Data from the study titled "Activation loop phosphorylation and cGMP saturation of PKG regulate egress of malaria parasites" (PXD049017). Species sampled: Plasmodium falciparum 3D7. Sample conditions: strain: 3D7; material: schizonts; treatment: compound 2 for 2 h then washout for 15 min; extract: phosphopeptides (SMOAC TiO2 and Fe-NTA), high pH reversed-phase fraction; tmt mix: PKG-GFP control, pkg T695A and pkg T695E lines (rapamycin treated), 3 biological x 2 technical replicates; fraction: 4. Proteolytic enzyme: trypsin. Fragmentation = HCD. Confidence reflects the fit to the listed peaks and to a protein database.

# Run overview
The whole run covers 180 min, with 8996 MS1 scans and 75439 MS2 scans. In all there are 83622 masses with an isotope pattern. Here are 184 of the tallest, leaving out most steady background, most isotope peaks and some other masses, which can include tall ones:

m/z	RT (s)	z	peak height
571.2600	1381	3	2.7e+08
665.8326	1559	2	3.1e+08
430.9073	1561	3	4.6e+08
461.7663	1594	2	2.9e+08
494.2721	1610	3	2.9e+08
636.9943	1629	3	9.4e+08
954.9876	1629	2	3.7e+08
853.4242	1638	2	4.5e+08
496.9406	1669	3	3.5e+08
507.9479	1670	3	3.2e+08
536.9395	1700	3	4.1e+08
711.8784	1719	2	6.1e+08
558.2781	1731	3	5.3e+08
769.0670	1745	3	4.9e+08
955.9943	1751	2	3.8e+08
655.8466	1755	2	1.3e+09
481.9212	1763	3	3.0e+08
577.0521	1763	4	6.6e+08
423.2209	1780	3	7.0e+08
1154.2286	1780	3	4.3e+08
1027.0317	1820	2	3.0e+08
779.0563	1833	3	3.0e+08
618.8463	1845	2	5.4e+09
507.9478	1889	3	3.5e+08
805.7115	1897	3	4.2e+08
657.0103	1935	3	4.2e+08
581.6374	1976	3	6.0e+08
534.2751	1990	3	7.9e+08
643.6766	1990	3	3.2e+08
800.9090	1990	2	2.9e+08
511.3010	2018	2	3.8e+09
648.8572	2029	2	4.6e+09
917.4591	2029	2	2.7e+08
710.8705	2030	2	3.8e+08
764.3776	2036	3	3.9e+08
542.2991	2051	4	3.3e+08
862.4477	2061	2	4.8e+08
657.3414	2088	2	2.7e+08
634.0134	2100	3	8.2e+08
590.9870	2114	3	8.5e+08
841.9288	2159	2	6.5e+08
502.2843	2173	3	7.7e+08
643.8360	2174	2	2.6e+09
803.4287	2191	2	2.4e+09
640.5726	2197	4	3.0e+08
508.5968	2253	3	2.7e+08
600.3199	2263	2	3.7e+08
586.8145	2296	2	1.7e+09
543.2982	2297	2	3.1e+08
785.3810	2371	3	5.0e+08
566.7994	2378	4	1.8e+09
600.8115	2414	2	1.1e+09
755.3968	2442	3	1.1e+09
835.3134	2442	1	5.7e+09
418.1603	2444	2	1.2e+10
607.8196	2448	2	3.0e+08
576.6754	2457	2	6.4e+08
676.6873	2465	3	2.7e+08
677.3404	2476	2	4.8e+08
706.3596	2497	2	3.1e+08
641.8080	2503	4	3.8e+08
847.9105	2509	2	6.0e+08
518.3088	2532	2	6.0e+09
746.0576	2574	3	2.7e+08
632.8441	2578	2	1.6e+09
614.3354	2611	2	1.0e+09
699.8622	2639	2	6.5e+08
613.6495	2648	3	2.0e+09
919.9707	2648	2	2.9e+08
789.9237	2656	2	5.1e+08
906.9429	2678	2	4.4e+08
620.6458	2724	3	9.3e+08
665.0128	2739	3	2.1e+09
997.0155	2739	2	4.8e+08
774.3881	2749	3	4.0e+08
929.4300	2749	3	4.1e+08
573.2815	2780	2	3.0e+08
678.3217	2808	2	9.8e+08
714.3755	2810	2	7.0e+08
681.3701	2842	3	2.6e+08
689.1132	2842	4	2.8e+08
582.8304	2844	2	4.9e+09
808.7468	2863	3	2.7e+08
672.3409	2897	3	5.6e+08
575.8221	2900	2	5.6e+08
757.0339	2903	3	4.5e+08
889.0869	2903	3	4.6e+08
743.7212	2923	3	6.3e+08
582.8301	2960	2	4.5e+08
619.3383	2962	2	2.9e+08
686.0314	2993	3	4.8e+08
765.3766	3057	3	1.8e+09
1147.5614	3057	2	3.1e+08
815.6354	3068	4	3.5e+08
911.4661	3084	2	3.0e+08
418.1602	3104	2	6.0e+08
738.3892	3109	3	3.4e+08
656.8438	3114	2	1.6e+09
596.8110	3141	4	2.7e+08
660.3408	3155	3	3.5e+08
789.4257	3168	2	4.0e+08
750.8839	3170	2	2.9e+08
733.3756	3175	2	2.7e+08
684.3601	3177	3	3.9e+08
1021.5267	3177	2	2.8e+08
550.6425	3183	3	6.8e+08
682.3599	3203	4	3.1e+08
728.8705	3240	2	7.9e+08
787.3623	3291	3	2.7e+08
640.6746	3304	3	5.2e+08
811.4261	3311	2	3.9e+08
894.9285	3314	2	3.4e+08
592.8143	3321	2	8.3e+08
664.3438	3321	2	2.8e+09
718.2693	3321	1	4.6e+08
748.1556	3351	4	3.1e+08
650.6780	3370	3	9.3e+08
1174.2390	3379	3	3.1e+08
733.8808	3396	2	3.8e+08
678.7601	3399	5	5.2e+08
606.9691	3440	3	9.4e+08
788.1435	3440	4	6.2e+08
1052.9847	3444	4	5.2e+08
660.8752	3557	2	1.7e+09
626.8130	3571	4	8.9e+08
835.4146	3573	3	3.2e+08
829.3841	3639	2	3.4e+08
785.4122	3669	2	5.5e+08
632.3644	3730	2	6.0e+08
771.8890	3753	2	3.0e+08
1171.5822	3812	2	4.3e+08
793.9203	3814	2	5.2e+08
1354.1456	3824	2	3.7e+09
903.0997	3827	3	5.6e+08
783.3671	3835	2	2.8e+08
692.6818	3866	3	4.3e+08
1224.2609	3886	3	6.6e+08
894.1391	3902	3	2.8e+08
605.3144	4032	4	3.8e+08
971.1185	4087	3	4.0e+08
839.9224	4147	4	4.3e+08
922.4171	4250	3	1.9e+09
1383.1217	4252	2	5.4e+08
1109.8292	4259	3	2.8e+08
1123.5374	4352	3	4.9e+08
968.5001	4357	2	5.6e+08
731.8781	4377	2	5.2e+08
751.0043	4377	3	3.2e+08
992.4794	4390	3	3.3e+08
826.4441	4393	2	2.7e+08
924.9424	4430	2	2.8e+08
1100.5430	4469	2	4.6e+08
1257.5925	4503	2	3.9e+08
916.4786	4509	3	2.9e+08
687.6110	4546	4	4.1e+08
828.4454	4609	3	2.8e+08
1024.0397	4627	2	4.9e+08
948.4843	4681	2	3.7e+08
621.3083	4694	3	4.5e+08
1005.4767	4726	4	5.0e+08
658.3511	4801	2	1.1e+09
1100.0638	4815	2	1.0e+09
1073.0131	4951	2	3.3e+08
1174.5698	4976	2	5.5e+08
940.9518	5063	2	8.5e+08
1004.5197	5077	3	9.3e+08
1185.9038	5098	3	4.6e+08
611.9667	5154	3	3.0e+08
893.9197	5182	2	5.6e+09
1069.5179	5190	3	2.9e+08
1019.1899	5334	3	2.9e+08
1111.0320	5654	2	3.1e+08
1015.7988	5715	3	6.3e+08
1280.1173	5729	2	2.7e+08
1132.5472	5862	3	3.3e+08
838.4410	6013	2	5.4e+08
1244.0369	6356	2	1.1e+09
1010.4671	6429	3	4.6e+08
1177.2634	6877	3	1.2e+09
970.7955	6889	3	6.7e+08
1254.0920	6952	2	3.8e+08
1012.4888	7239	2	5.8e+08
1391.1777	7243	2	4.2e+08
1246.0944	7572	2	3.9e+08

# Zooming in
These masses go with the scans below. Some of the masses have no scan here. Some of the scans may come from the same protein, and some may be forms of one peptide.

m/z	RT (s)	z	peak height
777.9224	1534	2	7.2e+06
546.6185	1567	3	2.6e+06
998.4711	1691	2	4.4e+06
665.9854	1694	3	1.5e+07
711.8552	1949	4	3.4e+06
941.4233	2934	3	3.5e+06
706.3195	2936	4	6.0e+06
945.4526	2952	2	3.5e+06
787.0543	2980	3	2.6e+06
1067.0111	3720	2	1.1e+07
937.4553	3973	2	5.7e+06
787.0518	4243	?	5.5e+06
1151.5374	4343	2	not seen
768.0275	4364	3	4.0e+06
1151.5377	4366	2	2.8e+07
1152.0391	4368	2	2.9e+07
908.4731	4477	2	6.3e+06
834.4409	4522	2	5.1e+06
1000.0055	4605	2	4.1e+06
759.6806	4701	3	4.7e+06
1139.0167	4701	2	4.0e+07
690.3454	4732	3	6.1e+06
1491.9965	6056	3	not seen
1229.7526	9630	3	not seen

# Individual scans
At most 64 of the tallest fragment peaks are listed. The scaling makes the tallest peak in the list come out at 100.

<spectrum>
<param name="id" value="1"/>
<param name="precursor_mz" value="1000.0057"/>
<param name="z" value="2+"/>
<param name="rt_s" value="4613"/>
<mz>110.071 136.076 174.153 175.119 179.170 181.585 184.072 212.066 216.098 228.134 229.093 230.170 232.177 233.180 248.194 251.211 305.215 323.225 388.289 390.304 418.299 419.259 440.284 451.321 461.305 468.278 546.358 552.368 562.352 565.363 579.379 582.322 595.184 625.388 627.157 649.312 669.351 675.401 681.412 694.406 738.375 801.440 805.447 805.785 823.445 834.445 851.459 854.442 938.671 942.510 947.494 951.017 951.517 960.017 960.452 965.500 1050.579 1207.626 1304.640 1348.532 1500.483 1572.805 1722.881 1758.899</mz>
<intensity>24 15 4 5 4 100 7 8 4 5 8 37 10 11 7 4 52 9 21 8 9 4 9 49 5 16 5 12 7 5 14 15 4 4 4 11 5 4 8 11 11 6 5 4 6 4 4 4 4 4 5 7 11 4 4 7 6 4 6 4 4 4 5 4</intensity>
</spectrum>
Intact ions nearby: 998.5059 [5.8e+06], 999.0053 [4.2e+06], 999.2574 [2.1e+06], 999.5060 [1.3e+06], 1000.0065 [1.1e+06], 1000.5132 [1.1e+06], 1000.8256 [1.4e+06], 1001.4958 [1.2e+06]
Matched peaks: 136.076: imm. Y | 305.215: whole tag | 440.284: a1 | 451.321: y1 | 468.278: b1 | 562.352: y2-NH3 | 579.379: y2 | 582.322: b2 | 669.351: b3 | 694.406: y3 | 738.375: b4-H3PO4 | 823.445: y4 | 851.459: b5-H3PO4 | 951.017: p-H3PO4++ | 951.517: p-H3PO4++ M+1 | 965.500: b6-H3PO4 | 1050.579: y6 | 1207.626: b8-H3PO4
Sequence: (+304.21)-YNSS(+79.97)INLEDQK(+304.21) (good)

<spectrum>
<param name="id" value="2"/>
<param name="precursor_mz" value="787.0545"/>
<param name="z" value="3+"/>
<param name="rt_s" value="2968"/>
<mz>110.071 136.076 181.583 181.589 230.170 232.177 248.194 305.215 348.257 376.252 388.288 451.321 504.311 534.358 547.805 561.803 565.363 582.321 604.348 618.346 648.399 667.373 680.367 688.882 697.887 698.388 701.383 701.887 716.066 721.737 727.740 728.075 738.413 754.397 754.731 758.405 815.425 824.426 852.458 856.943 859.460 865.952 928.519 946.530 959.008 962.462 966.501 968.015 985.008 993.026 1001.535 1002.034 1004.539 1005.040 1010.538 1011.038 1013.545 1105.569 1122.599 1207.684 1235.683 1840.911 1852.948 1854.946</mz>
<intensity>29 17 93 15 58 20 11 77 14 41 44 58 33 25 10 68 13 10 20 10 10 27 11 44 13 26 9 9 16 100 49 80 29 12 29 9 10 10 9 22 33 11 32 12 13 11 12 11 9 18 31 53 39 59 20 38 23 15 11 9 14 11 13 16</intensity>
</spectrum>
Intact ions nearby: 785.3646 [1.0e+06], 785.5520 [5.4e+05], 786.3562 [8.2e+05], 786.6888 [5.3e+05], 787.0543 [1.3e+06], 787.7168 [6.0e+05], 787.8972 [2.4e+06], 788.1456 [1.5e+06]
Matched peaks: 136.076: imm. Y | 305.215: whole tag | 348.257: a1 | 376.252: b1 | 451.321: y1 | 504.311: b2 | 534.358: y2-H3PO4 | 561.803: b7++ | 618.346: b8++ | 648.399: y3-H3PO4 | 667.373: b3 | 701.383: b10-H3PO4++ | 701.887: b10-H3PO4++ M+1 | 738.413: b4 | 754.397: p-H3PO4+++ | 754.731: p-H3PO4+++ M+1 | 758.405: b11-H3PO4++ | 815.425: b12-H3PO4++ | 852.458: b5 | 966.501: b6 | 1105.569: b7-NH3 | 1122.599: b7 | 1207.684: a8 | 1235.683: b8
Sequence: (+304.21)-AQYANNRIPS(+79.97)NNT(+79.97)K(+304.21) (firm)

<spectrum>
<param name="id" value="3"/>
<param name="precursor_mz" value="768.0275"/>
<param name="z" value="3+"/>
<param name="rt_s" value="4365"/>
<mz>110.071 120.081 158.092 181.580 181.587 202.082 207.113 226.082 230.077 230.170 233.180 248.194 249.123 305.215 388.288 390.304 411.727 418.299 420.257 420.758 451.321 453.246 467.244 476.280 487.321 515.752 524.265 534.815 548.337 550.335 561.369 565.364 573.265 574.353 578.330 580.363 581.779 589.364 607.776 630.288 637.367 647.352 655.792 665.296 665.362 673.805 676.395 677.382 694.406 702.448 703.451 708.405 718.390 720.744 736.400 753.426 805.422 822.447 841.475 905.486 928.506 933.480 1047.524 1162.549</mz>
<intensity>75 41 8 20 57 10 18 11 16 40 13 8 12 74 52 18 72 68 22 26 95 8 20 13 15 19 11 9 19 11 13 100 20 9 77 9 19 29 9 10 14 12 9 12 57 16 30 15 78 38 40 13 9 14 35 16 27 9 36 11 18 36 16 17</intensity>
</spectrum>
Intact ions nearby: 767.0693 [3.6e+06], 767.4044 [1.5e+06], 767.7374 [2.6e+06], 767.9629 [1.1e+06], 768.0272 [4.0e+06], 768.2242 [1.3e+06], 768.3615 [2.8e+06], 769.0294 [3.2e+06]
Matched peaks: 120.081: imm. F | 202.082: internal NS | 230.077: internal ND | 305.215: whole tag | 390.304: a1 | 418.299: b1 | 451.321: y1 | 548.337: y2-NH3 | 550.335: a2 | 565.364: y2 | 578.330: b2 | 637.367: a3 | 647.352: b3-H2O | 665.362: b3 | 676.395: y3-H2O | 677.382: y3-NH3 | 694.406: y3 | 708.405: a4 | 718.390: b4-H2O | 736.400: b4 | 805.422: b5-H3PO4 | 841.475: y4 | 928.506: y5 | 933.480: b6-H3PO4 | 1047.524: b7-H3PO4 | 1162.549: b8-H3PO4
Sequence: (+304.21)-LC(+57.02)SAS(+79.97)QNDNSFENK(+304.21) (firm)

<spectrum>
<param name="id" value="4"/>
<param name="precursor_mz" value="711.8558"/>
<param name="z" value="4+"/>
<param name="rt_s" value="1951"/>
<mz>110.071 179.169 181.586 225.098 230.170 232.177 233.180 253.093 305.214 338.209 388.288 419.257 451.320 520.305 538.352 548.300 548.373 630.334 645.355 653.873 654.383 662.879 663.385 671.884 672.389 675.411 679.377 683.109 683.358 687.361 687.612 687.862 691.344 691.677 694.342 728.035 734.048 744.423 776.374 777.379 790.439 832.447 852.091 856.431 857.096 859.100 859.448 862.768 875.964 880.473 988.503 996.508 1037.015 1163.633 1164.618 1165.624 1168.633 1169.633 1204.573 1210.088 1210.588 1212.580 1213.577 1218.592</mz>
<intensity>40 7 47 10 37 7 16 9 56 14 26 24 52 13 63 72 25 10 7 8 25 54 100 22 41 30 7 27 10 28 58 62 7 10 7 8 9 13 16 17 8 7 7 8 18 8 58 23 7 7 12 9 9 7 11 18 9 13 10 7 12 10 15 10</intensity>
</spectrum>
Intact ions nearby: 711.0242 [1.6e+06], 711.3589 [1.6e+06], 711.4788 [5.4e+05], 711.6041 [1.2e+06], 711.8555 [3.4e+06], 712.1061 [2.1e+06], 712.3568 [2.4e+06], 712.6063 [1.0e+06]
Matched peaks: 110.071: imm. H | 305.214: whole tag | 338.209: y3++ | 419.257: b1 | 451.320: y1 | 520.305: a2 | 538.352: y2 | 548.300: b2 | 645.355: b3 | 675.411: y3 | 687.361: p-H3PO4++++ | 687.612: p-H3PO4++++ M+1 | 687.862: p-H3PO4++++ M+2 | 744.423: b4 | 790.439: y4 | 832.447: y9-H3PO4++ | 859.448: b5 | 875.964: y10-H3PO4++ | 988.503: y6-H3PO4 | 996.508: b6 | 1204.573: y15-H2O++ | 1213.577: y15++
Sequence: (+304.21)-NEPVDHSK(+304.21)NES(+79.97)EDHSK(+304.21) (good); or (+304.21)-NEPVDHS(+79.97)K(+304.21)NESEDHSK(+304.21) (speculative)
These differ only in where the modification sits.

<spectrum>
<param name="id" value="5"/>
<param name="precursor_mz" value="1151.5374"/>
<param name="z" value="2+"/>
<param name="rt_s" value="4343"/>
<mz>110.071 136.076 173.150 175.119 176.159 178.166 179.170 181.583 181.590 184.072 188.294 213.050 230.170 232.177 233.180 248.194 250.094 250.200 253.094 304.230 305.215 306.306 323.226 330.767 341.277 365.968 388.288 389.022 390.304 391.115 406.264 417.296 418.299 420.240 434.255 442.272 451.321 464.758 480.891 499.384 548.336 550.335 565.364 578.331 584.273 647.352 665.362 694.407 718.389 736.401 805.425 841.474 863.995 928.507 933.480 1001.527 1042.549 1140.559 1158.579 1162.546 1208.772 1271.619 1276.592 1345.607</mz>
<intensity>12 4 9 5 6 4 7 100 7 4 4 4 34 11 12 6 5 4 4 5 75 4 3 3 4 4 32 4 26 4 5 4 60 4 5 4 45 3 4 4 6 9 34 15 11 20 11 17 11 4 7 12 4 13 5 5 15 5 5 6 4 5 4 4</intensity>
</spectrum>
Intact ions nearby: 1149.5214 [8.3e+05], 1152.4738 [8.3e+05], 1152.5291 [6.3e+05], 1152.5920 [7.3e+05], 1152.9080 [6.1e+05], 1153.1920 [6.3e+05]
Same neutral mass as scan 3, in a different charge state and at about the same time. Recurring here: scan 3's b2, b3, b4, y1, y2, y3, y4 and y5.
Matched peaks: 305.215: whole tag | 390.304: a1 | 418.299: b1 | 451.321: y1 | 548.336: y2-NH3 | 550.335: a2 | 565.364: y2 | 578.331: b2 | 647.352: b3-H2O | 665.362: b3 | 694.407: y3 | 718.389: b4-H2O | 736.401: b4 | 805.425: b5-H3PO4 | 841.474: y4 | 928.507: y5 | 933.480: b6-H3PO4 | 1042.549: y6 | 1140.559: y7-NH3 | 1162.546: b8-H3PO4 | 1271.619: y8 | 1276.592: b9-H3PO4
Sequence: (+304.21)-LC(+57.02)SAS(+79.97)QNDNSFENK(+304.21) (firm)

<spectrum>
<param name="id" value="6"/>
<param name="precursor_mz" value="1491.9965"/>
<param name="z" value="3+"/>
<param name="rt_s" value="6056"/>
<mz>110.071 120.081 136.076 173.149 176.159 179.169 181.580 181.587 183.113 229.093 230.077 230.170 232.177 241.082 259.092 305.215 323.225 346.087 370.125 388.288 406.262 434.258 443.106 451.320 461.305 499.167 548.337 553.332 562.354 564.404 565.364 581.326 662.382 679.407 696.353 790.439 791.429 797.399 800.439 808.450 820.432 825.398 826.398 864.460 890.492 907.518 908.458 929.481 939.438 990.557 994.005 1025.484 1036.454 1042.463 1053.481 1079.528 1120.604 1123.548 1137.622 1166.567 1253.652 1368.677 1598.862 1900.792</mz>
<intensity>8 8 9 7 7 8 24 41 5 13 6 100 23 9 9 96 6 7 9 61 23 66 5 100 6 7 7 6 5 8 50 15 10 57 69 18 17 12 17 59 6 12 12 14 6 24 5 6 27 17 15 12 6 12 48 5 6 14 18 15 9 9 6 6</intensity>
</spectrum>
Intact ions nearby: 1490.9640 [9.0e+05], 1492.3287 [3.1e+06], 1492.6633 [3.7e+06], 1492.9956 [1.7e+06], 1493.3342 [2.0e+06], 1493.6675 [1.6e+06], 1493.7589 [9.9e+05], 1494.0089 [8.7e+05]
Matched peaks: 120.081: imm. F | 136.076: imm. Y | 229.093: internal NN | 230.077: internal DN | 241.082: internal EE-H2O | 259.092: internal EE | 305.215: whole tag | 346.087: internal DDD | 406.262: a1 | 434.258: b1 | 451.320: y1 | 548.337: y2-NH3 | 553.332: a2 | 562.354: internal K(+304.21)E | 565.364: y2 | 581.326: b2 | 662.382: y3-NH3 | 679.407: y3 | 696.353: b3 | 790.439: y4-H2O | 791.429: y4-NH3 | 797.399: a4 | 808.450: y4 | 825.398: b4 | 826.398: b4 M+1 | 864.460: b9++ | 890.492: y5-NH3 | 907.518: y5 | 939.438: b5 | 990.557: y6-H3PO4 | 1025.484: a6 | 1036.454: b6-NH3 | 1053.481: b6 | 1137.622: y7-H3PO4 | 1166.567: b7 | 1598.862: b8
Sequence: (+304.21)-EFDENNIK(+304.21)EEEEEEEYDNDDDFT(+79.97)VENNK(+304.21) (firm)

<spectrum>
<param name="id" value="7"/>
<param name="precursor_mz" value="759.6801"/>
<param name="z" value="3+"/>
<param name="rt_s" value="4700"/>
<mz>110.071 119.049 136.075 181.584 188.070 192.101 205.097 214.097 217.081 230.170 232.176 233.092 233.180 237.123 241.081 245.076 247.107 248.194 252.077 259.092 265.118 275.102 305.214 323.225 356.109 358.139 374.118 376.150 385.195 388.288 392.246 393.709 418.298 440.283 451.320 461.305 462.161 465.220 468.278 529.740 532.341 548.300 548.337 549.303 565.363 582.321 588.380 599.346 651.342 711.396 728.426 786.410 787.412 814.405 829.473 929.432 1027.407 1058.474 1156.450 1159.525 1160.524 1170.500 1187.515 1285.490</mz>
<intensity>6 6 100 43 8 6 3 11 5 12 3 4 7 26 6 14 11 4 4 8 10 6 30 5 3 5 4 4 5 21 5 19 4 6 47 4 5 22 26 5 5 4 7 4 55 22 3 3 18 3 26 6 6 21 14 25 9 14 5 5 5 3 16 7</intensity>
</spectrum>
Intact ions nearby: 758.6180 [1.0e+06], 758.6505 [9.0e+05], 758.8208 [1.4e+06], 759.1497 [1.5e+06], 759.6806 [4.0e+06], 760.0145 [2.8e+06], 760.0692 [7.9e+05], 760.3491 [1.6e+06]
Matched peaks: 136.075: imm. Y | 217.081: internal DE-CO | 237.123: internal YT-CO | 241.081: internal EE-H2O | 245.076: internal DE | 247.107: internal YT-H2O | 259.092: internal EE | 265.118: internal YT | 305.214: whole tag | 356.109: internal DEE-H2O | 374.118: internal DEE | 440.283: a1 | 451.320: y1 | 468.278: b1 | 548.337: y2-NH3 | 565.363: y2 | 582.321: b2 | 651.342: b3-H3PO4 | 711.396: y3-NH3 | 728.426: y3 | 814.405: b4-H3PO4 | 829.473: y4 | 929.432: b5-H3PO4 | 1027.407: b5 | 1058.474: b6-H3PO4 | 1156.450: b6 | 1187.515: b7-H3PO4 | 1285.490: b7
Sequence: (+304.21)-YNS(+79.97)YDEEYTYNK(+304.21) (firm)

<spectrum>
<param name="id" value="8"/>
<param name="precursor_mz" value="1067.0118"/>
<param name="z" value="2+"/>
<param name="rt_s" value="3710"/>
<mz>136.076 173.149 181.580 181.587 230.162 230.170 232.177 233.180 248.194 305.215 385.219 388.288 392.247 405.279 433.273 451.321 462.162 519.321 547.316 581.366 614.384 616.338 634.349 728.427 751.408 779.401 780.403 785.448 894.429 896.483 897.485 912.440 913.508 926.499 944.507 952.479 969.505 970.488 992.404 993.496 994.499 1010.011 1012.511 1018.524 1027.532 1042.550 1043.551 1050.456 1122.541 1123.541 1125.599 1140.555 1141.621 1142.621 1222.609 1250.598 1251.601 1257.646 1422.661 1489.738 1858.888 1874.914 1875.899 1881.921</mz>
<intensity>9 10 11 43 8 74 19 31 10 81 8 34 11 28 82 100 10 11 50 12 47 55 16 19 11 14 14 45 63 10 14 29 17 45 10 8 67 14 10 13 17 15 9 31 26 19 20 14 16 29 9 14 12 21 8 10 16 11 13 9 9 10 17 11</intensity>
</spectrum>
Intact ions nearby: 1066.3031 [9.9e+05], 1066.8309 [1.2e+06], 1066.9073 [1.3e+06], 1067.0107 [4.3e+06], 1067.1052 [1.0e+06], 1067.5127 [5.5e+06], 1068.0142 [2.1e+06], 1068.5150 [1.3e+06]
Matched peaks: 136.076: imm. Y | 305.215: whole tag | 405.279: a1 | 433.273: b1 | 451.321: y1 | 519.321: a2 | 547.316: b2 | 614.384: y2 | 616.338: b3-H3PO4 | 728.427: y3 | 779.401: b4-H3PO4 | 780.403: b4-H3PO4 M+1 | 785.448: y4 | 894.429: b5-H3PO4 | 896.483: y5-NH3 | 913.508: y5 | 992.404: b5 | 993.496: b6-H3PO4 | 1042.550: y6 | 1043.551: y6 M+1 | 1122.541: b7-H3PO4 | 1141.621: y7 | 1250.598: b8-H3PO4
Sequence: (+304.21)-QNS(+79.97)YDVEQGNYK(+304.21) (firm)

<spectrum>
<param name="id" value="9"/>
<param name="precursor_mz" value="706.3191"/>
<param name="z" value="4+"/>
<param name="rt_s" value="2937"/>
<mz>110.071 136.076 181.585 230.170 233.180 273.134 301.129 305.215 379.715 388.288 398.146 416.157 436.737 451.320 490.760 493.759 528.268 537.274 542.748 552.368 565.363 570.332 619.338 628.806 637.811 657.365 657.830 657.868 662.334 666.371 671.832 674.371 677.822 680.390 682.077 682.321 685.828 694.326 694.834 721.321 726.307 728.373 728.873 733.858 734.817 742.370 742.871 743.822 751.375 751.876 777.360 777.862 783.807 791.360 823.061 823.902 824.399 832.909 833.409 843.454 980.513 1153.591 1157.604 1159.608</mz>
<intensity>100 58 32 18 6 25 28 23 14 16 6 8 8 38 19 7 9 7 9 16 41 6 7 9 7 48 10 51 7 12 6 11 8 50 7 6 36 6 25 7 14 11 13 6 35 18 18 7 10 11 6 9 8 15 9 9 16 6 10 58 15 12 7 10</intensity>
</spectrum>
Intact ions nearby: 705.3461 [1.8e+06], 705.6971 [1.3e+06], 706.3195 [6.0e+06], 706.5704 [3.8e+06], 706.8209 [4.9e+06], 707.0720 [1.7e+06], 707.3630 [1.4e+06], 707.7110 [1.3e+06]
Matched peaks: 110.071: imm. H | 136.076: imm. Y | 273.134: internal YH-CO | 301.129: internal YH | 305.215: whole tag | 379.715: b4-H3PO4++ | 416.157: internal HYD | 436.737: b5-H3PO4++ | 451.320: y1 | 490.760: y5++ | 493.759: b6-H3PO4++ | 537.274: b7-H3PO4++ | 542.748: b6++ | 565.363: y2 | 680.390: y3 | 734.817: b10-H3PO4++ | 742.871: y9++ | 783.807: b10++ | 791.360: b11-H3PO4++ | 843.454: y4 | 980.513: y5
Sequence: (+304.21)-RNNS(+79.97)NNSS(+79.97)NNIYHYDNK(+304.21) (fair); or (+304.21)-RNNS(+79.97)NNSSNNIY(+79.97)HYDNK(+304.21) (speculative); or (+304.21)-RNNS(+79.97)NNS(+79.97)SNNIYHYDNK(+304.21) (speculative)
These differ only in where the modification sits.

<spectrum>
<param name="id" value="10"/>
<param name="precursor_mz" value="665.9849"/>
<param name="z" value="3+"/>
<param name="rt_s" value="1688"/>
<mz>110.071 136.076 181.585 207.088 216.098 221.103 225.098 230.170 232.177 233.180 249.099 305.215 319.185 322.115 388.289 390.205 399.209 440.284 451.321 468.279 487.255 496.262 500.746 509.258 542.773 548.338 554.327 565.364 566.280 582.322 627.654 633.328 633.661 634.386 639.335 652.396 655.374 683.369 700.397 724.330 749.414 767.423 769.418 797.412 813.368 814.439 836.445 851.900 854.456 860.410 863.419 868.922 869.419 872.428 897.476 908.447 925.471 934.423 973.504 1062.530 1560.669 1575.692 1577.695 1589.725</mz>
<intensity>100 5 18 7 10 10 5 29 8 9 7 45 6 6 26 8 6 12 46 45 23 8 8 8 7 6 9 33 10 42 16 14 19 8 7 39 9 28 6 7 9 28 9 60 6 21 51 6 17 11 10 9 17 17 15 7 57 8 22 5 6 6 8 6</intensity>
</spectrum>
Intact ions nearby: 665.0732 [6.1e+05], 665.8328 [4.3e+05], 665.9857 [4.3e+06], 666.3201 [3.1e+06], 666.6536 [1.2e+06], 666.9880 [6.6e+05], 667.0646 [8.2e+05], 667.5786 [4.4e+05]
Matched peaks: 110.071: imm. H | 136.076: imm. Y | 216.098: internal NT | 305.215: whole tag | 440.284: a1 | 451.321: y1 | 468.279: b1 | 487.255: y6-H3PO4++ | 548.338: y2-NH3 | 554.327: a2 | 565.364: y2 | 566.280: b7-H3PO4++ | 582.322: b2 | 633.328: p-H3PO4+++ | 633.661: p-H3PO4+++ M+1 | 634.386: y3-H2O | 652.396: y3 | 655.374: a3 | 683.369: b3 | 724.330: b10-H3PO4++ | 749.414: y4-H2O | 767.423: y4 | 769.418: a4 | 797.412: b4 | 836.445: y5-H3PO4 | 897.476: a5 | 908.447: b5-NH3 | 925.471: b5 | 934.423: y5 | 973.504: y6-H3PO4 | 1062.530: b6
Sequence: (+304.21)-YNTNQHS(+79.97)DSNK(+304.21) (firm)

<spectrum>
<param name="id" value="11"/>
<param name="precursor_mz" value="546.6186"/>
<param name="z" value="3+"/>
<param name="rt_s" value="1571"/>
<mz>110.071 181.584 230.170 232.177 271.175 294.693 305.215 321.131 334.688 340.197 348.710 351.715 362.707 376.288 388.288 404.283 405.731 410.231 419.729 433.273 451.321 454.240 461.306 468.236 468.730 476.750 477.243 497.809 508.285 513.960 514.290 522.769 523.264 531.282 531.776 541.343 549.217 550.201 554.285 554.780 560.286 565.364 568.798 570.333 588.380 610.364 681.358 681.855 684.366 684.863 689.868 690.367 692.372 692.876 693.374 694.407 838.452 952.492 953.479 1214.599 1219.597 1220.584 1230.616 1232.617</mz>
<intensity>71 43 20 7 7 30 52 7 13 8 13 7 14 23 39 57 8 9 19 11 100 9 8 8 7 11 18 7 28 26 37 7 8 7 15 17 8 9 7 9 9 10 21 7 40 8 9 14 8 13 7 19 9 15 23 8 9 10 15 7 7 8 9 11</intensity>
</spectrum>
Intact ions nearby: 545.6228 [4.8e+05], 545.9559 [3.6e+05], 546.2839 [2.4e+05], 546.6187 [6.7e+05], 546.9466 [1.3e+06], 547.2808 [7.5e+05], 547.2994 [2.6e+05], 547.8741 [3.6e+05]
Matched peaks: 110.071: imm. H | 271.175: b2++ | 294.693: y2++ | 305.215: whole tag | 351.715: y3++ | 362.707: b4-H3PO4++ | 376.288: a1 | 404.283: b1 | 419.729: b5-H3PO4++ | 451.321: y1 | 476.750: b6-H3PO4++ | 513.960: p-H3PO4+++ | 514.290: p-H3PO4+++ M+1 | 541.343: b2 | 568.798: y7-H3PO4++ | 588.380: y2 | 610.364: b3-H3PO4 | 838.452: b5-H3PO4 | 952.492: b6-H3PO4
Sequence: (+304.21)-VHS(+79.97)NNNHK(+304.21) (firm)

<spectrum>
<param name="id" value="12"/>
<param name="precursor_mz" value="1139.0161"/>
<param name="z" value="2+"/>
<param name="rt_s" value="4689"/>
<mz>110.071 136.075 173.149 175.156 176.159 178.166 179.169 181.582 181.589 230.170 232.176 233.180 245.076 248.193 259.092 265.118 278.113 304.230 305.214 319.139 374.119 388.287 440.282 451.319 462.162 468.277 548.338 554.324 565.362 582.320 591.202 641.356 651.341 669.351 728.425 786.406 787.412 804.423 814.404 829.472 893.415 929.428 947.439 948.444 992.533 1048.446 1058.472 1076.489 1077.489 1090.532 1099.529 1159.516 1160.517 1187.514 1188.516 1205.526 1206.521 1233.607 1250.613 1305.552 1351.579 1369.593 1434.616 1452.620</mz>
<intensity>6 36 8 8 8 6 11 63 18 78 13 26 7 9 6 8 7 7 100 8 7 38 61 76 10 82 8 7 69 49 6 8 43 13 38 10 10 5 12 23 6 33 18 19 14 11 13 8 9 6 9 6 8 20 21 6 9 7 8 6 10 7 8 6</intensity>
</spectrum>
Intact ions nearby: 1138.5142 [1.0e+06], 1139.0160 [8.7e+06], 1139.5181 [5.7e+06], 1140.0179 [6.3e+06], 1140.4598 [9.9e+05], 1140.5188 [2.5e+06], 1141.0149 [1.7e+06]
Same neutral mass as scan 7, in a different charge state and at about the same time. Recurring here: scan 7's b1, b2, y1, y2, y3 and y4.
Matched peaks: 136.075: imm. Y | 245.076: internal DE | 259.092: internal EE | 265.118: internal YT | 278.113: internal YN | 305.214: whole tag | 374.119: internal DEE | 440.282: a1 | 451.319: y1 | 468.277: b1 | 548.338: y2-NH3 | 554.324: a2 | 565.362: y2 | 582.320: b2 | 651.341: b3-H3PO4 | 728.425: y3 | 814.404: b4-H3PO4 | 829.472: y4 | 929.428: b5-H3PO4 | 992.533: y5 | 1058.472: b6-H3PO4 | 1187.514: b7-H3PO4 | 1188.516: b7-H3PO4 M+1 | 1250.613: y7
Sequence: (+304.21)-YNS(+79.97)YDEEYTYNK(+304.21) (firm)

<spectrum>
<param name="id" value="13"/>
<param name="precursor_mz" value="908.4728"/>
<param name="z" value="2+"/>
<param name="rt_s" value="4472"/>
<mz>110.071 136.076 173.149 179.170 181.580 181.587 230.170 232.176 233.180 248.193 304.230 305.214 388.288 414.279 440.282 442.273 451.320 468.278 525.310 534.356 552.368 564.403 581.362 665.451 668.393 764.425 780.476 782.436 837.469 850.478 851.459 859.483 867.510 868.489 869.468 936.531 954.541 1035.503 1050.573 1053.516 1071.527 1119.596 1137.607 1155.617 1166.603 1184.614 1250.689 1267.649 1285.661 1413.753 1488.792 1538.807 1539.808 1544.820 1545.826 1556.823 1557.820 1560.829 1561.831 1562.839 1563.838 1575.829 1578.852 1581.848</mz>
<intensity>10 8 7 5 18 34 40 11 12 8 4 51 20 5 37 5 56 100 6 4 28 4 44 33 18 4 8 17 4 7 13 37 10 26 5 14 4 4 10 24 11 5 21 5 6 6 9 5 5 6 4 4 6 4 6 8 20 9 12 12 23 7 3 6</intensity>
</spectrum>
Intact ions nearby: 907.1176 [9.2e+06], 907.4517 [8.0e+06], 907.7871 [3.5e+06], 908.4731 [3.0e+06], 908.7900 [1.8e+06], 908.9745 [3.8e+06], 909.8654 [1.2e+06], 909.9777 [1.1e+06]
Matched peaks: 136.076: imm. Y | 305.214: whole tag | 440.282: a1 | 451.320: y1 | 468.278: b1 | 534.356: y2-H2O | 552.368: y2 | 581.362: b2 | 665.451: y3 | 668.393: b3 | 764.425: b4-H2O | 780.476: y4 | 782.436: b4 | 850.478: y5-NH3 | 851.459: b5-H3PO4 | 859.483: p-H3PO4++ | 867.510: y5 | 936.531: y6-H3PO4 | 1050.573: y7-H3PO4 | 1053.516: b7-H3PO4 | 1137.607: y8-H3PO4 | 1166.603: b8-H3PO4 | 1250.689: y9-H3PO4 | 1267.649: b9-H3PO4
Sequence: (+304.21)-YISNS(+79.97)SDLTK(+304.21) (tentative); or (+304.21)-YISNSS(+79.97)DLTK(+304.21) (tentative)
These differ only in where the modification sits.

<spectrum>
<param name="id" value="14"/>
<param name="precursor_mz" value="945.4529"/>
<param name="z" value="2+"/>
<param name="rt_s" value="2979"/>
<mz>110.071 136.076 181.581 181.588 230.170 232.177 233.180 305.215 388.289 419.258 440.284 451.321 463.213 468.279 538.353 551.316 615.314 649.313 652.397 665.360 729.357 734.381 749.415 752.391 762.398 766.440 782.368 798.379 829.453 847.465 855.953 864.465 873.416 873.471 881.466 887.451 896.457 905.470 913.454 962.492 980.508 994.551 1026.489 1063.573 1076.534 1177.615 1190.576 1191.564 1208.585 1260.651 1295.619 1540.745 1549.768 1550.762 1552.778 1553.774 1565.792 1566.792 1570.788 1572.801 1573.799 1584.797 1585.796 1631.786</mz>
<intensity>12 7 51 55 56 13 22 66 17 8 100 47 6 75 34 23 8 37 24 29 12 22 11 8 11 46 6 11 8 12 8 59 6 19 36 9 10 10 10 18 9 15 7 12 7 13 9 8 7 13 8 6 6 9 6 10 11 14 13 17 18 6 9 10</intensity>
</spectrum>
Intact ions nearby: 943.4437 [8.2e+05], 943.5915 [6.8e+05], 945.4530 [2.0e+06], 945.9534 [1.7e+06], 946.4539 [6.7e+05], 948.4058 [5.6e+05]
Matched peaks: 136.076: imm. Y | 305.215: whole tag | 440.284: a1 | 451.321: y1 | 468.279: b1 | 538.353: y2 | 551.316: b2-CH4SO | 615.314: b2 | 652.397: y3 | 665.360: b3-CH4SO | 729.357: b3 | 749.415: y4-NH3 | 766.440: y4 | 798.379: b4-H3PO4 | 881.466: y5 | 896.457: p-H3PO4++ | 913.454: p-CH4SO++ | 994.551: y6 | 1026.489: b6-H3PO4 | 1063.573: y7-H3PO4 | 1177.615: y8-H3PO4
Sequence: (+304.21)-YM(+15.99)NS(+79.97)IDNNSK(+304.21) (firm)

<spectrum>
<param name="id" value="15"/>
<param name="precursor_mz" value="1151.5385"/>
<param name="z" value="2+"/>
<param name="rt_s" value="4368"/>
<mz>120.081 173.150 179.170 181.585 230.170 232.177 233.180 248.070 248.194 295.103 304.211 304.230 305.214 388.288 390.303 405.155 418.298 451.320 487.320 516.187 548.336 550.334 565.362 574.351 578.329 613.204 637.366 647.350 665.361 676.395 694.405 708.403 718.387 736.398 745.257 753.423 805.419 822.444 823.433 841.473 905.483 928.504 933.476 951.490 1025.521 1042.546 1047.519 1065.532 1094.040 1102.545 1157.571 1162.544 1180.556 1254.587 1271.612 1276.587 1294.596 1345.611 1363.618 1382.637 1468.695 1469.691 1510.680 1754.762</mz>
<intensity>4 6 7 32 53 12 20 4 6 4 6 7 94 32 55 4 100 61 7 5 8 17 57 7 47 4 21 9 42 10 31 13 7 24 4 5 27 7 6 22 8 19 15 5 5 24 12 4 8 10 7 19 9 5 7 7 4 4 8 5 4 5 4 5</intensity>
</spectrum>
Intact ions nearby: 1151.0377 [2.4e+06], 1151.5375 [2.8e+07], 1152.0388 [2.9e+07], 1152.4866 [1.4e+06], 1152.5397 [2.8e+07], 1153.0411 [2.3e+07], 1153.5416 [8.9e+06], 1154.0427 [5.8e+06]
Same neutral mass as scan 3, in a different charge state and at about the same time. The peaks in common include scan 3's b2, b3, b4, y1, y2, y3, y4 and y5.
Matched peaks: 120.081: imm. F | 248.070: internal C(+57.02)S | 305.214: whole tag | 390.303: a1 | 418.298: b1 | 451.320: y1 | 548.336: y2-NH3 | 550.334: a2 | 565.362: y2 | 578.329: b2 | 637.366: a3 | 647.350: b3-H2O | 665.361: b3 | 676.395: y3-H2O | 694.405: y3 | 708.403: a4 | 718.387: b4-H2O | 736.398: b4 | 805.419: b5-H3PO4 | 841.473: y4 | 928.504: y5 | 933.476: b6-H3PO4 | 1025.521: y6-NH3 | 1042.546: y6 | 1047.519: b7-H3PO4 | 1102.545: p-H3PO4++ | 1157.571: y7 | 1162.544: b8-H3PO4 | 1254.587: y8-NH3 | 1271.612: y8 | 1276.587: b9-H3PO4 | 1363.618: b10-H3PO4 | 1382.637: y9-NH3 | 1468.695: y10-H3PO4 | 1469.691: y10-H3PO4 M+1 | 1510.680: b11-H3PO4
Sequence: (+304.21)-LC(+57.02)SAS(+79.97)QNDNSFENK(+304.21) (firm)

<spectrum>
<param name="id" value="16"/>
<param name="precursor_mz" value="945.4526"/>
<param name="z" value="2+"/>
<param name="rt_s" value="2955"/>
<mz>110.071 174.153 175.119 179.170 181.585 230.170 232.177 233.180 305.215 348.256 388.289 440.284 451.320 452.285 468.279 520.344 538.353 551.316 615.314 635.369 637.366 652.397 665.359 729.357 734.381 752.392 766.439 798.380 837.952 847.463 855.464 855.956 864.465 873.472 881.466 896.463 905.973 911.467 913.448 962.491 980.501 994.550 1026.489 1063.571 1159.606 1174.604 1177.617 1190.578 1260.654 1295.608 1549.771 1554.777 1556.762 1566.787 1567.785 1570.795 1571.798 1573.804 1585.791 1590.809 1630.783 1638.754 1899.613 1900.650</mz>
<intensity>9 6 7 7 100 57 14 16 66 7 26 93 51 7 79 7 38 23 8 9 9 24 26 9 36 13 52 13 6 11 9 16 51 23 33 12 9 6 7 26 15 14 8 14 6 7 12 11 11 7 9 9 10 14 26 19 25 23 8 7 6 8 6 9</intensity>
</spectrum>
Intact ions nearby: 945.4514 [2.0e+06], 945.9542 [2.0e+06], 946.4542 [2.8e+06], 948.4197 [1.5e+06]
The same precursor as scan 14 and at about the same time. The peaks in common include scan 14's b2, b3, y1, y2, y3, y4, y5 and y6.
Matched peaks: 305.215: whole tag | 440.284: a1 | 451.320: y1 | 468.279: b1 | 520.344: y2-H2O | 538.353: y2 | 551.316: b2-CH4SO | 615.314: b2 | 635.369: y3-NH3 | 652.397: y3 | 665.359: b3-CH4SO | 729.357: b3 | 766.439: y4 | 798.380: b4-H3PO4 | 881.466: y5 | 896.463: p-H3PO4++ | 911.467: b5-H3PO4 | 913.448: p-CH4SO++ | 994.550: y6 | 1026.489: b6-H3PO4 | 1063.571: y7-H3PO4 | 1177.617: y8-H3PO4
Sequence: (+304.21)-YM(+15.99)NS(+79.97)IDNNSK(+304.21) (firm)

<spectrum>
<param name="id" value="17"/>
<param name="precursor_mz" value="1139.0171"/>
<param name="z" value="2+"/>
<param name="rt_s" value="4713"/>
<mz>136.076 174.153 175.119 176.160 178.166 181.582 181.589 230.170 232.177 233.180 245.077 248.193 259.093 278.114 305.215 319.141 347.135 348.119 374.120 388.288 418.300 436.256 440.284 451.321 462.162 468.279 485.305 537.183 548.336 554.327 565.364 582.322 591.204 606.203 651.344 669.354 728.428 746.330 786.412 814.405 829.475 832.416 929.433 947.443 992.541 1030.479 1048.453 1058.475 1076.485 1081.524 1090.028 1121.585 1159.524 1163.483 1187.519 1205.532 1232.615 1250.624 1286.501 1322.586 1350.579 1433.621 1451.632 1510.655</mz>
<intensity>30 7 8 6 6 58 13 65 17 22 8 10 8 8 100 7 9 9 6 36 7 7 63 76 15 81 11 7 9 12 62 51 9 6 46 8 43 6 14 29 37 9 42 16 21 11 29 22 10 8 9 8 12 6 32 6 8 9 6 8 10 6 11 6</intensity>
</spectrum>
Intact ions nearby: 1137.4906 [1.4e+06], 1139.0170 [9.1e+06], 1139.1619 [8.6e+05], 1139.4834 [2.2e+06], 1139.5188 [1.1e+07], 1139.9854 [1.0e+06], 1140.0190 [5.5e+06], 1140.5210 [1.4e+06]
Same neutral mass as scan 7, in a different charge state and at about the same time. Recurring here: scan 7's b1, b2, y1, y2, y3 and y4.
Matched peaks: 136.076: imm. Y | 245.077: internal DE | 259.093: internal EE | 278.114: internal YN | 305.215: whole tag | 374.120: internal DEE | 440.284: a1 | 451.321: y1 | 468.279: b1 | 537.183: internal YDEE | 548.336: y2-NH3 | 554.327: a2 | 565.364: y2 | 582.322: b2 | 651.344: b3-H3PO4 | 728.428: y3 | 814.405: b4-H3PO4 | 829.475: y4 | 929.433: b5-H3PO4 | 992.541: y5 | 1058.475: b6-H3PO4 | 1090.028: p-H3PO4++ | 1121.585: y6 | 1187.519: b7-H3PO4 | 1232.615: y7-H2O | 1250.624: y7 | 1350.579: b8-H3PO4 | 1451.632: b9-H3PO4
Sequence: (+304.21)-YNS(+79.97)YDEEYTYNK(+304.21) (firm)

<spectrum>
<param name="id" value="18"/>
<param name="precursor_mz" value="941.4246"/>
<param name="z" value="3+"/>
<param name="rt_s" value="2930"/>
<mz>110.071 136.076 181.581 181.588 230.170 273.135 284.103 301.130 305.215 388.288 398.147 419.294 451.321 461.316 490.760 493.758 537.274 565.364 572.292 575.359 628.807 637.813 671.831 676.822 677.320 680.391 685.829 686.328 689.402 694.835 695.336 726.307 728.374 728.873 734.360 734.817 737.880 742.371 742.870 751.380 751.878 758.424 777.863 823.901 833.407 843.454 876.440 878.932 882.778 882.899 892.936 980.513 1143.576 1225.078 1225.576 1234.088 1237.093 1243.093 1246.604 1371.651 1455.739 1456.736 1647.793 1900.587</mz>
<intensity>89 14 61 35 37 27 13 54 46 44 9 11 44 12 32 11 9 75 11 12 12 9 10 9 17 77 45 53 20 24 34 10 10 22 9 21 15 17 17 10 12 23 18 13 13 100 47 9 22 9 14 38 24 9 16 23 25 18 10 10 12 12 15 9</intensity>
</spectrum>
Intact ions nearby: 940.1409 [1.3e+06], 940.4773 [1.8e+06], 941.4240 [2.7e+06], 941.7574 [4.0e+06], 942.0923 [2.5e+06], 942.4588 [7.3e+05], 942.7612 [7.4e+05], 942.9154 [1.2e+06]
Matched peaks: 110.071: imm. H | 136.076: imm. Y | 273.135: internal YH-CO | 301.130: internal YH | 305.215: whole tag | 451.321: y1 | 461.316: b1 | 490.760: y5++ | 493.758: b6-H3PO4++ | 537.274: b7-H3PO4++ | 565.364: y2 | 572.292: y6++ | 575.359: b2 | 680.391: y3 | 689.402: b3 | 734.360: y9-NH3++ | 734.817: b10-H3PO4++ | 742.870: y9++ | 758.424: b4-H3PO4 | 843.454: y4 | 980.513: y5 | 1143.576: y6
Sequence: (+304.21)-RNNS(+79.97)NNSS(+79.97)NNIYHYDNK(+304.21) (good); or (+304.21)-RNNS(+79.97)NNS(+79.97)SNNIYHYDNK(+304.21) (speculative)
These differ only in where the modification sits.

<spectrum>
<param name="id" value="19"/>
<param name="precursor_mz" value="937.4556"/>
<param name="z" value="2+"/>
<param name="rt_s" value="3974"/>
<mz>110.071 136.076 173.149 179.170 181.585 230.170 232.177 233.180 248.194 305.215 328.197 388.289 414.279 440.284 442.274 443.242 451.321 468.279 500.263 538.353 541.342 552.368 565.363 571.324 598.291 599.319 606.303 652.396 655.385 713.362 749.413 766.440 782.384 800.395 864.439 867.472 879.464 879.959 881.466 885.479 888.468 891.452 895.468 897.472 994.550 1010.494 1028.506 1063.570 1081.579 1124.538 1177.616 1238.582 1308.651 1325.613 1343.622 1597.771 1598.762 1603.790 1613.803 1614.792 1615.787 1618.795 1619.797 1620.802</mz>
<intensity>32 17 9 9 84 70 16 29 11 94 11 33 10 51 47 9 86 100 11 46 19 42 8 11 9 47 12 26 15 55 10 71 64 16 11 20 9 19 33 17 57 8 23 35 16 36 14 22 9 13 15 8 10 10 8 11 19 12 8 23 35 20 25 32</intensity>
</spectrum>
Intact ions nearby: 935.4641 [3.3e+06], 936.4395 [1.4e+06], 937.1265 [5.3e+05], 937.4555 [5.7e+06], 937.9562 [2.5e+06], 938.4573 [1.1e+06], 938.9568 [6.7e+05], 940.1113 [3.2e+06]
Relative to scan 16, the neutral mass is about 15.99 Da lighter. Shared peaks include that scan's b1, y1, y2, y3, y4, y5 and y6. Moved by the same mass: scan 16's b2 to 599.319, b3 to 713.362.
Matched peaks: 136.076: imm. Y | 305.215: whole tag | 440.284: a1 | 451.321: y1 | 468.279: b1 | 538.353: y2 | 571.324: a2 | 599.319: b2 | 652.396: y3 | 713.362: b3 | 749.413: y4-NH3 | 766.440: y4 | 782.384: b4-H3PO4 | 864.439: y5-NH3 | 881.466: y5 | 888.468: p-H3PO4++ | 895.468: b5-H3PO4 | 994.550: y6 | 1010.494: b6-H3PO4 | 1063.570: y7-H3PO4 | 1124.538: b7-H3PO4 | 1177.616: y8-H3PO4 | 1238.582: b8-H3PO4 | 1308.651: y9-H3PO4 | 1325.613: b9-H3PO4
Sequence: (+304.21)-YMNS(+79.97)IDNNSK(+304.21) (firm)

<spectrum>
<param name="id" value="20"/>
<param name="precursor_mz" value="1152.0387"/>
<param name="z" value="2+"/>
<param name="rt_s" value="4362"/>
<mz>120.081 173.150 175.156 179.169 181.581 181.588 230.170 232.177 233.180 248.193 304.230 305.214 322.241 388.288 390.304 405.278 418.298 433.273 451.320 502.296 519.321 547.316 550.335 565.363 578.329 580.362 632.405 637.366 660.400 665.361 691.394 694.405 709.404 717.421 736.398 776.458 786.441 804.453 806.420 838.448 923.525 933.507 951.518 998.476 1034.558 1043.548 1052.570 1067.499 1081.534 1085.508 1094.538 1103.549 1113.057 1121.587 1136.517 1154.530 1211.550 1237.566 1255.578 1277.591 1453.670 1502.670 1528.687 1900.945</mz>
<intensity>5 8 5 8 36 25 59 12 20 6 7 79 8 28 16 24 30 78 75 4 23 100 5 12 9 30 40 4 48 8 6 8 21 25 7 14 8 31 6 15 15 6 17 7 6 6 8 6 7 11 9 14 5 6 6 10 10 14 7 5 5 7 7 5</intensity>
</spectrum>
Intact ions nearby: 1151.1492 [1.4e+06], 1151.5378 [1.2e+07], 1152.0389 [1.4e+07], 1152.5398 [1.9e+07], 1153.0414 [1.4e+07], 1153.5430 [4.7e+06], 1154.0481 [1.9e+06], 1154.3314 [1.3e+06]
Matched peaks: 120.081: imm. F | 305.214: whole tag | 390.304: a1 | 418.298: b1 | 451.320: y1 | 550.335: a2 | 565.363: y2 | 578.329: b2 | 637.366: a3 | 665.361: b3 | 694.405: y3 | 736.398: b4
Sequence: (+304.21)-LC(+57.02)SAS(+79.97)QNDNSFENK(+304.21) via the M+1 peak (fair); or (+304.21)-LC(+57.02)SASQNDNS(+79.97)FENK(+304.21) via the M+1 peak (speculative)
These differ only in where the modification sits.

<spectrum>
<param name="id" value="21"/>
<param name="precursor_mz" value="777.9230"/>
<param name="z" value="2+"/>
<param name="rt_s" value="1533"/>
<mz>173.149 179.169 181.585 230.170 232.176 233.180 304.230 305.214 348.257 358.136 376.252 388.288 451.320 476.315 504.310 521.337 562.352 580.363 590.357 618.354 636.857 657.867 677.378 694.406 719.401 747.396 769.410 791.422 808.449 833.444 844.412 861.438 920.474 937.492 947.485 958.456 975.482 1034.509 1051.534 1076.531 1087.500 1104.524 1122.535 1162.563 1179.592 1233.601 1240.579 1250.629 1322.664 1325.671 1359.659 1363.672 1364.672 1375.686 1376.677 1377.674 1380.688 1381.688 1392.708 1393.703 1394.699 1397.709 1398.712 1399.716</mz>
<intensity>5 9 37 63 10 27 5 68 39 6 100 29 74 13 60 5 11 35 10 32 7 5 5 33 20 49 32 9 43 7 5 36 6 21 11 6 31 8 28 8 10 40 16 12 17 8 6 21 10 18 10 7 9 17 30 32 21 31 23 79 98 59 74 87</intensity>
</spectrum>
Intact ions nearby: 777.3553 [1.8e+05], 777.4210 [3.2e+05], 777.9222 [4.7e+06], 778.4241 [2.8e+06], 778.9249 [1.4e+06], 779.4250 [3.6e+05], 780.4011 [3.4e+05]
Matched peaks: 305.214: whole tag | 348.257: a1 | 358.136: internal NEN | 376.252: b1 | 451.320: y1 | 476.315: a2 | 504.310: b2 | 562.352: y2-H2O | 580.363: y2 | 590.357: a3 | 618.354: b3 | 677.378: y3-NH3 | 694.406: y3 | 719.401: a4 | 747.396: b4 | 769.410: p-NH3++ | 791.422: y4-NH3 | 808.449: y4 | 833.444: a5 | 844.412: b5-NH3 | 861.438: b5 | 937.492: y5 | 947.485: a6 | 958.456: b6-NH3 | 975.482: b6 | 1034.509: y6-NH3 | 1051.534: y6 | 1076.531: a7 | 1087.500: b7-NH3 | 1104.524: b7 | 1162.563: y7-NH3 | 1179.592: y7
Sequence: (+304.21)-AQNENNEK(+304.21) (firm)

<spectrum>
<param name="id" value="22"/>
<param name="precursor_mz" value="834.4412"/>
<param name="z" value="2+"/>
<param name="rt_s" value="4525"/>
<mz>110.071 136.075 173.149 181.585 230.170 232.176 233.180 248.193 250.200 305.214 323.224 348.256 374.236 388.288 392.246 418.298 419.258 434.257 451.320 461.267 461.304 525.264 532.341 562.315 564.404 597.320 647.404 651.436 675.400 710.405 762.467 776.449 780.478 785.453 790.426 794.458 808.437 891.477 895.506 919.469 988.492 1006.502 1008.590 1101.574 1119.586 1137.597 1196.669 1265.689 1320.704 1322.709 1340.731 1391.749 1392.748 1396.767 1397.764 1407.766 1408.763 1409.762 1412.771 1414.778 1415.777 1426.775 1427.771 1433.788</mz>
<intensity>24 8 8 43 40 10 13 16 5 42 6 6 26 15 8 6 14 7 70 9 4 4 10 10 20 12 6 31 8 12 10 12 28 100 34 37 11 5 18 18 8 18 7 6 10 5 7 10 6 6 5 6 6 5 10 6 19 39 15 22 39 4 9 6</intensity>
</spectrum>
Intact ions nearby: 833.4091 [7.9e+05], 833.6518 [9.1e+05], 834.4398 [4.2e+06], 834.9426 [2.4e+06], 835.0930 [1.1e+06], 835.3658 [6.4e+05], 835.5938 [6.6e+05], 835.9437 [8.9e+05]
Matched peaks: 305.214: whole tag | 451.320: y1 | 461.267: b2-H3PO4 | 562.315: b3-H3PO4 | 564.404: y2 | 651.436: y3 | 675.400: b4-H3PO4 | 762.467: y4-H2O | 780.478: y4 | 785.453: p-H3PO4++ | 790.426: b5-H3PO4 | 895.506: y5 | 919.469: b6-H3PO4 | 1006.502: b7-H3PO4 | 1008.590: y6 | 1119.586: b8-H3PO4 | 1196.669: y8
Sequence: (+304.21)-S(+79.97)STLDESLK(+304.21) (tentative); or (+304.21)-SS(+79.97)TLDESLK(+304.21) (speculative); or (+304.21)-SST(+79.97)LDESLK(+304.21) (speculative)
These differ only in where the modification sits.

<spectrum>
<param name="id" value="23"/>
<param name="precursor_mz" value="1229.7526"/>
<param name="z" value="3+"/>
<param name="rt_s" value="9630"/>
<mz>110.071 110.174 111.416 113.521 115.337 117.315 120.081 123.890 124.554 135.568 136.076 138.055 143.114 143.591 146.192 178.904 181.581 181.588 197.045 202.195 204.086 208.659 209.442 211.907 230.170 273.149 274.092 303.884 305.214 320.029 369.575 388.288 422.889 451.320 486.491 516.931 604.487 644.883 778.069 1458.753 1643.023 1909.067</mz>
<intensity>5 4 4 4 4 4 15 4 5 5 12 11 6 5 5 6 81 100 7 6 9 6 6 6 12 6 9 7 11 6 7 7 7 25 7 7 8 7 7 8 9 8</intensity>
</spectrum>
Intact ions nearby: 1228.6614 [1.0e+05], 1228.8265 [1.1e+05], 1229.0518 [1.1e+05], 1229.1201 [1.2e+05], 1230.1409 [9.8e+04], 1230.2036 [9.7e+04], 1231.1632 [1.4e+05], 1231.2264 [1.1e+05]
Matched peaks: no ion series assigned
Sequence: unassigned

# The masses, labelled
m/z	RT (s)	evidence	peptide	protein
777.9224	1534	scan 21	(+304.21)-AQNENNEK(+304.21)	Serine/threonine protein phosphatase UIS2, putative (Q8IKJ1)
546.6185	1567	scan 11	(+304.21)-VHS(+79.97)NNNHK(+304.21)	Protein kinase, putative (Q8I2P8)
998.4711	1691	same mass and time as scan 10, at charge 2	(+304.21)-YNTNQHS(+79.97)DSNK(+304.21)	Protein kinase, putative (Q8I2P8)
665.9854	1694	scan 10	(+304.21)-YNTNQHS(+79.97)DSNK(+304.21)	Protein kinase, putative (Q8I2P8)
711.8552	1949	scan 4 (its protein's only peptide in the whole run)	(+304.21)-NEPVDHSK(+304.21)NES(+79.97)EDHSK(+304.21) (site uncertain)	Uncharacterized protein (C0H4N2) (rests on one peptide)
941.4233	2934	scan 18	(+304.21)-RNNS(+79.97)NNSS(+79.97)NNIYHYDNK(+304.21) (site uncertain)	Protein kinase, putative (Q8I2P8)
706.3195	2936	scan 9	(+304.21)-RNNS(+79.97)NNSS(+79.97)NNIYHYDNK(+304.21) (site uncertain)	Protein kinase, putative (Q8I2P8)
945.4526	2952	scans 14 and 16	(+304.21)-YM(+15.99)NS(+79.97)IDNNSK(+304.21)	Protein kinase, putative (Q8I2P8)
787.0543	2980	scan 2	(+304.21)-AQYANNRIPS(+79.97)NNT(+79.97)K(+304.21)	Phosphoglycerate mutase, putative (C0H469)
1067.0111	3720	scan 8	(+304.21)-QNS(+79.97)YDVEQGNYK(+304.21)	Protein kinase, putative (Q8I2P8)
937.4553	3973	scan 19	(+304.21)-YMNS(+79.97)IDNNSK(+304.21)	Protein kinase, putative (Q8I2P8)
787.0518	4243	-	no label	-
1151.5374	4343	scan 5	(+304.21)-LC(+57.02)SAS(+79.97)QNDNSFENK(+304.21)	Phosphoglycerate mutase, putative (C0H469)
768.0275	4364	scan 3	(+304.21)-LC(+57.02)SAS(+79.97)QNDNSFENK(+304.21)	Phosphoglycerate mutase, putative (C0H469)
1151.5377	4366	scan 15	(+304.21)-LC(+57.02)SAS(+79.97)QNDNSFENK(+304.21)	Phosphoglycerate mutase, putative (C0H469)
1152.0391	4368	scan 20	(+304.21)-LC(+57.02)SAS(+79.97)QNDNSFENK(+304.21) via the M+1 peak (site uncertain)	Phosphoglycerate mutase, putative (C0H469)
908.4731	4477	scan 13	(+304.21)-YISNS(+79.97)SDLTK(+304.21) (site uncertain)	Protein kinase, putative (Q8I2P8)
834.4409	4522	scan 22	(+304.21)-S(+79.97)STLDESLK(+304.21) (site uncertain)	Protein kinase, putative (Q8I2P8)
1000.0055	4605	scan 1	(+304.21)-YNSS(+79.97)INLEDQK(+304.21)	Protein kinase, putative (Q8I2P8)
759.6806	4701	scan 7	(+304.21)-YNS(+79.97)YDEEYTYNK(+304.21)	Phosphoglycerate mutase, putative (C0H469)
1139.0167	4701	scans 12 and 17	(+304.21)-YNS(+79.97)YDEEYTYNK(+304.21)	Phosphoglycerate mutase, putative (C0H469)
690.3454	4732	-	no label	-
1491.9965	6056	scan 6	(+304.21)-EFDENNIK(+304.21)EEEEEEEYDNDDDFT(+79.97)VENNK(+304.21)	Phosphoglycerate mutase, putative (C0H469)
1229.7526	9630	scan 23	no label	-

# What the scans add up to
- Scans 1, 8, 9, 10, 11, 13, 14, 16, 18, 19 and 22: 8 peptides of Protein kinase, putative (PF3D7_0926100, Q8I2P8). These scans cover residues 507-517, 622-630, 971-987, 1173-1183, 1210-1217, 2559-2568 and 2725-2746 of its 3178 residues.
- Scans 2, 3, 5, 6, 7, 12, 15, 17 and 20: 4 peptides of Phosphoglycerate mutase, putative (PF3D7_0310300, C0H469). These scans cover residues 43-54, 83-96, 465-478 and 510-537 of its 1165 residues.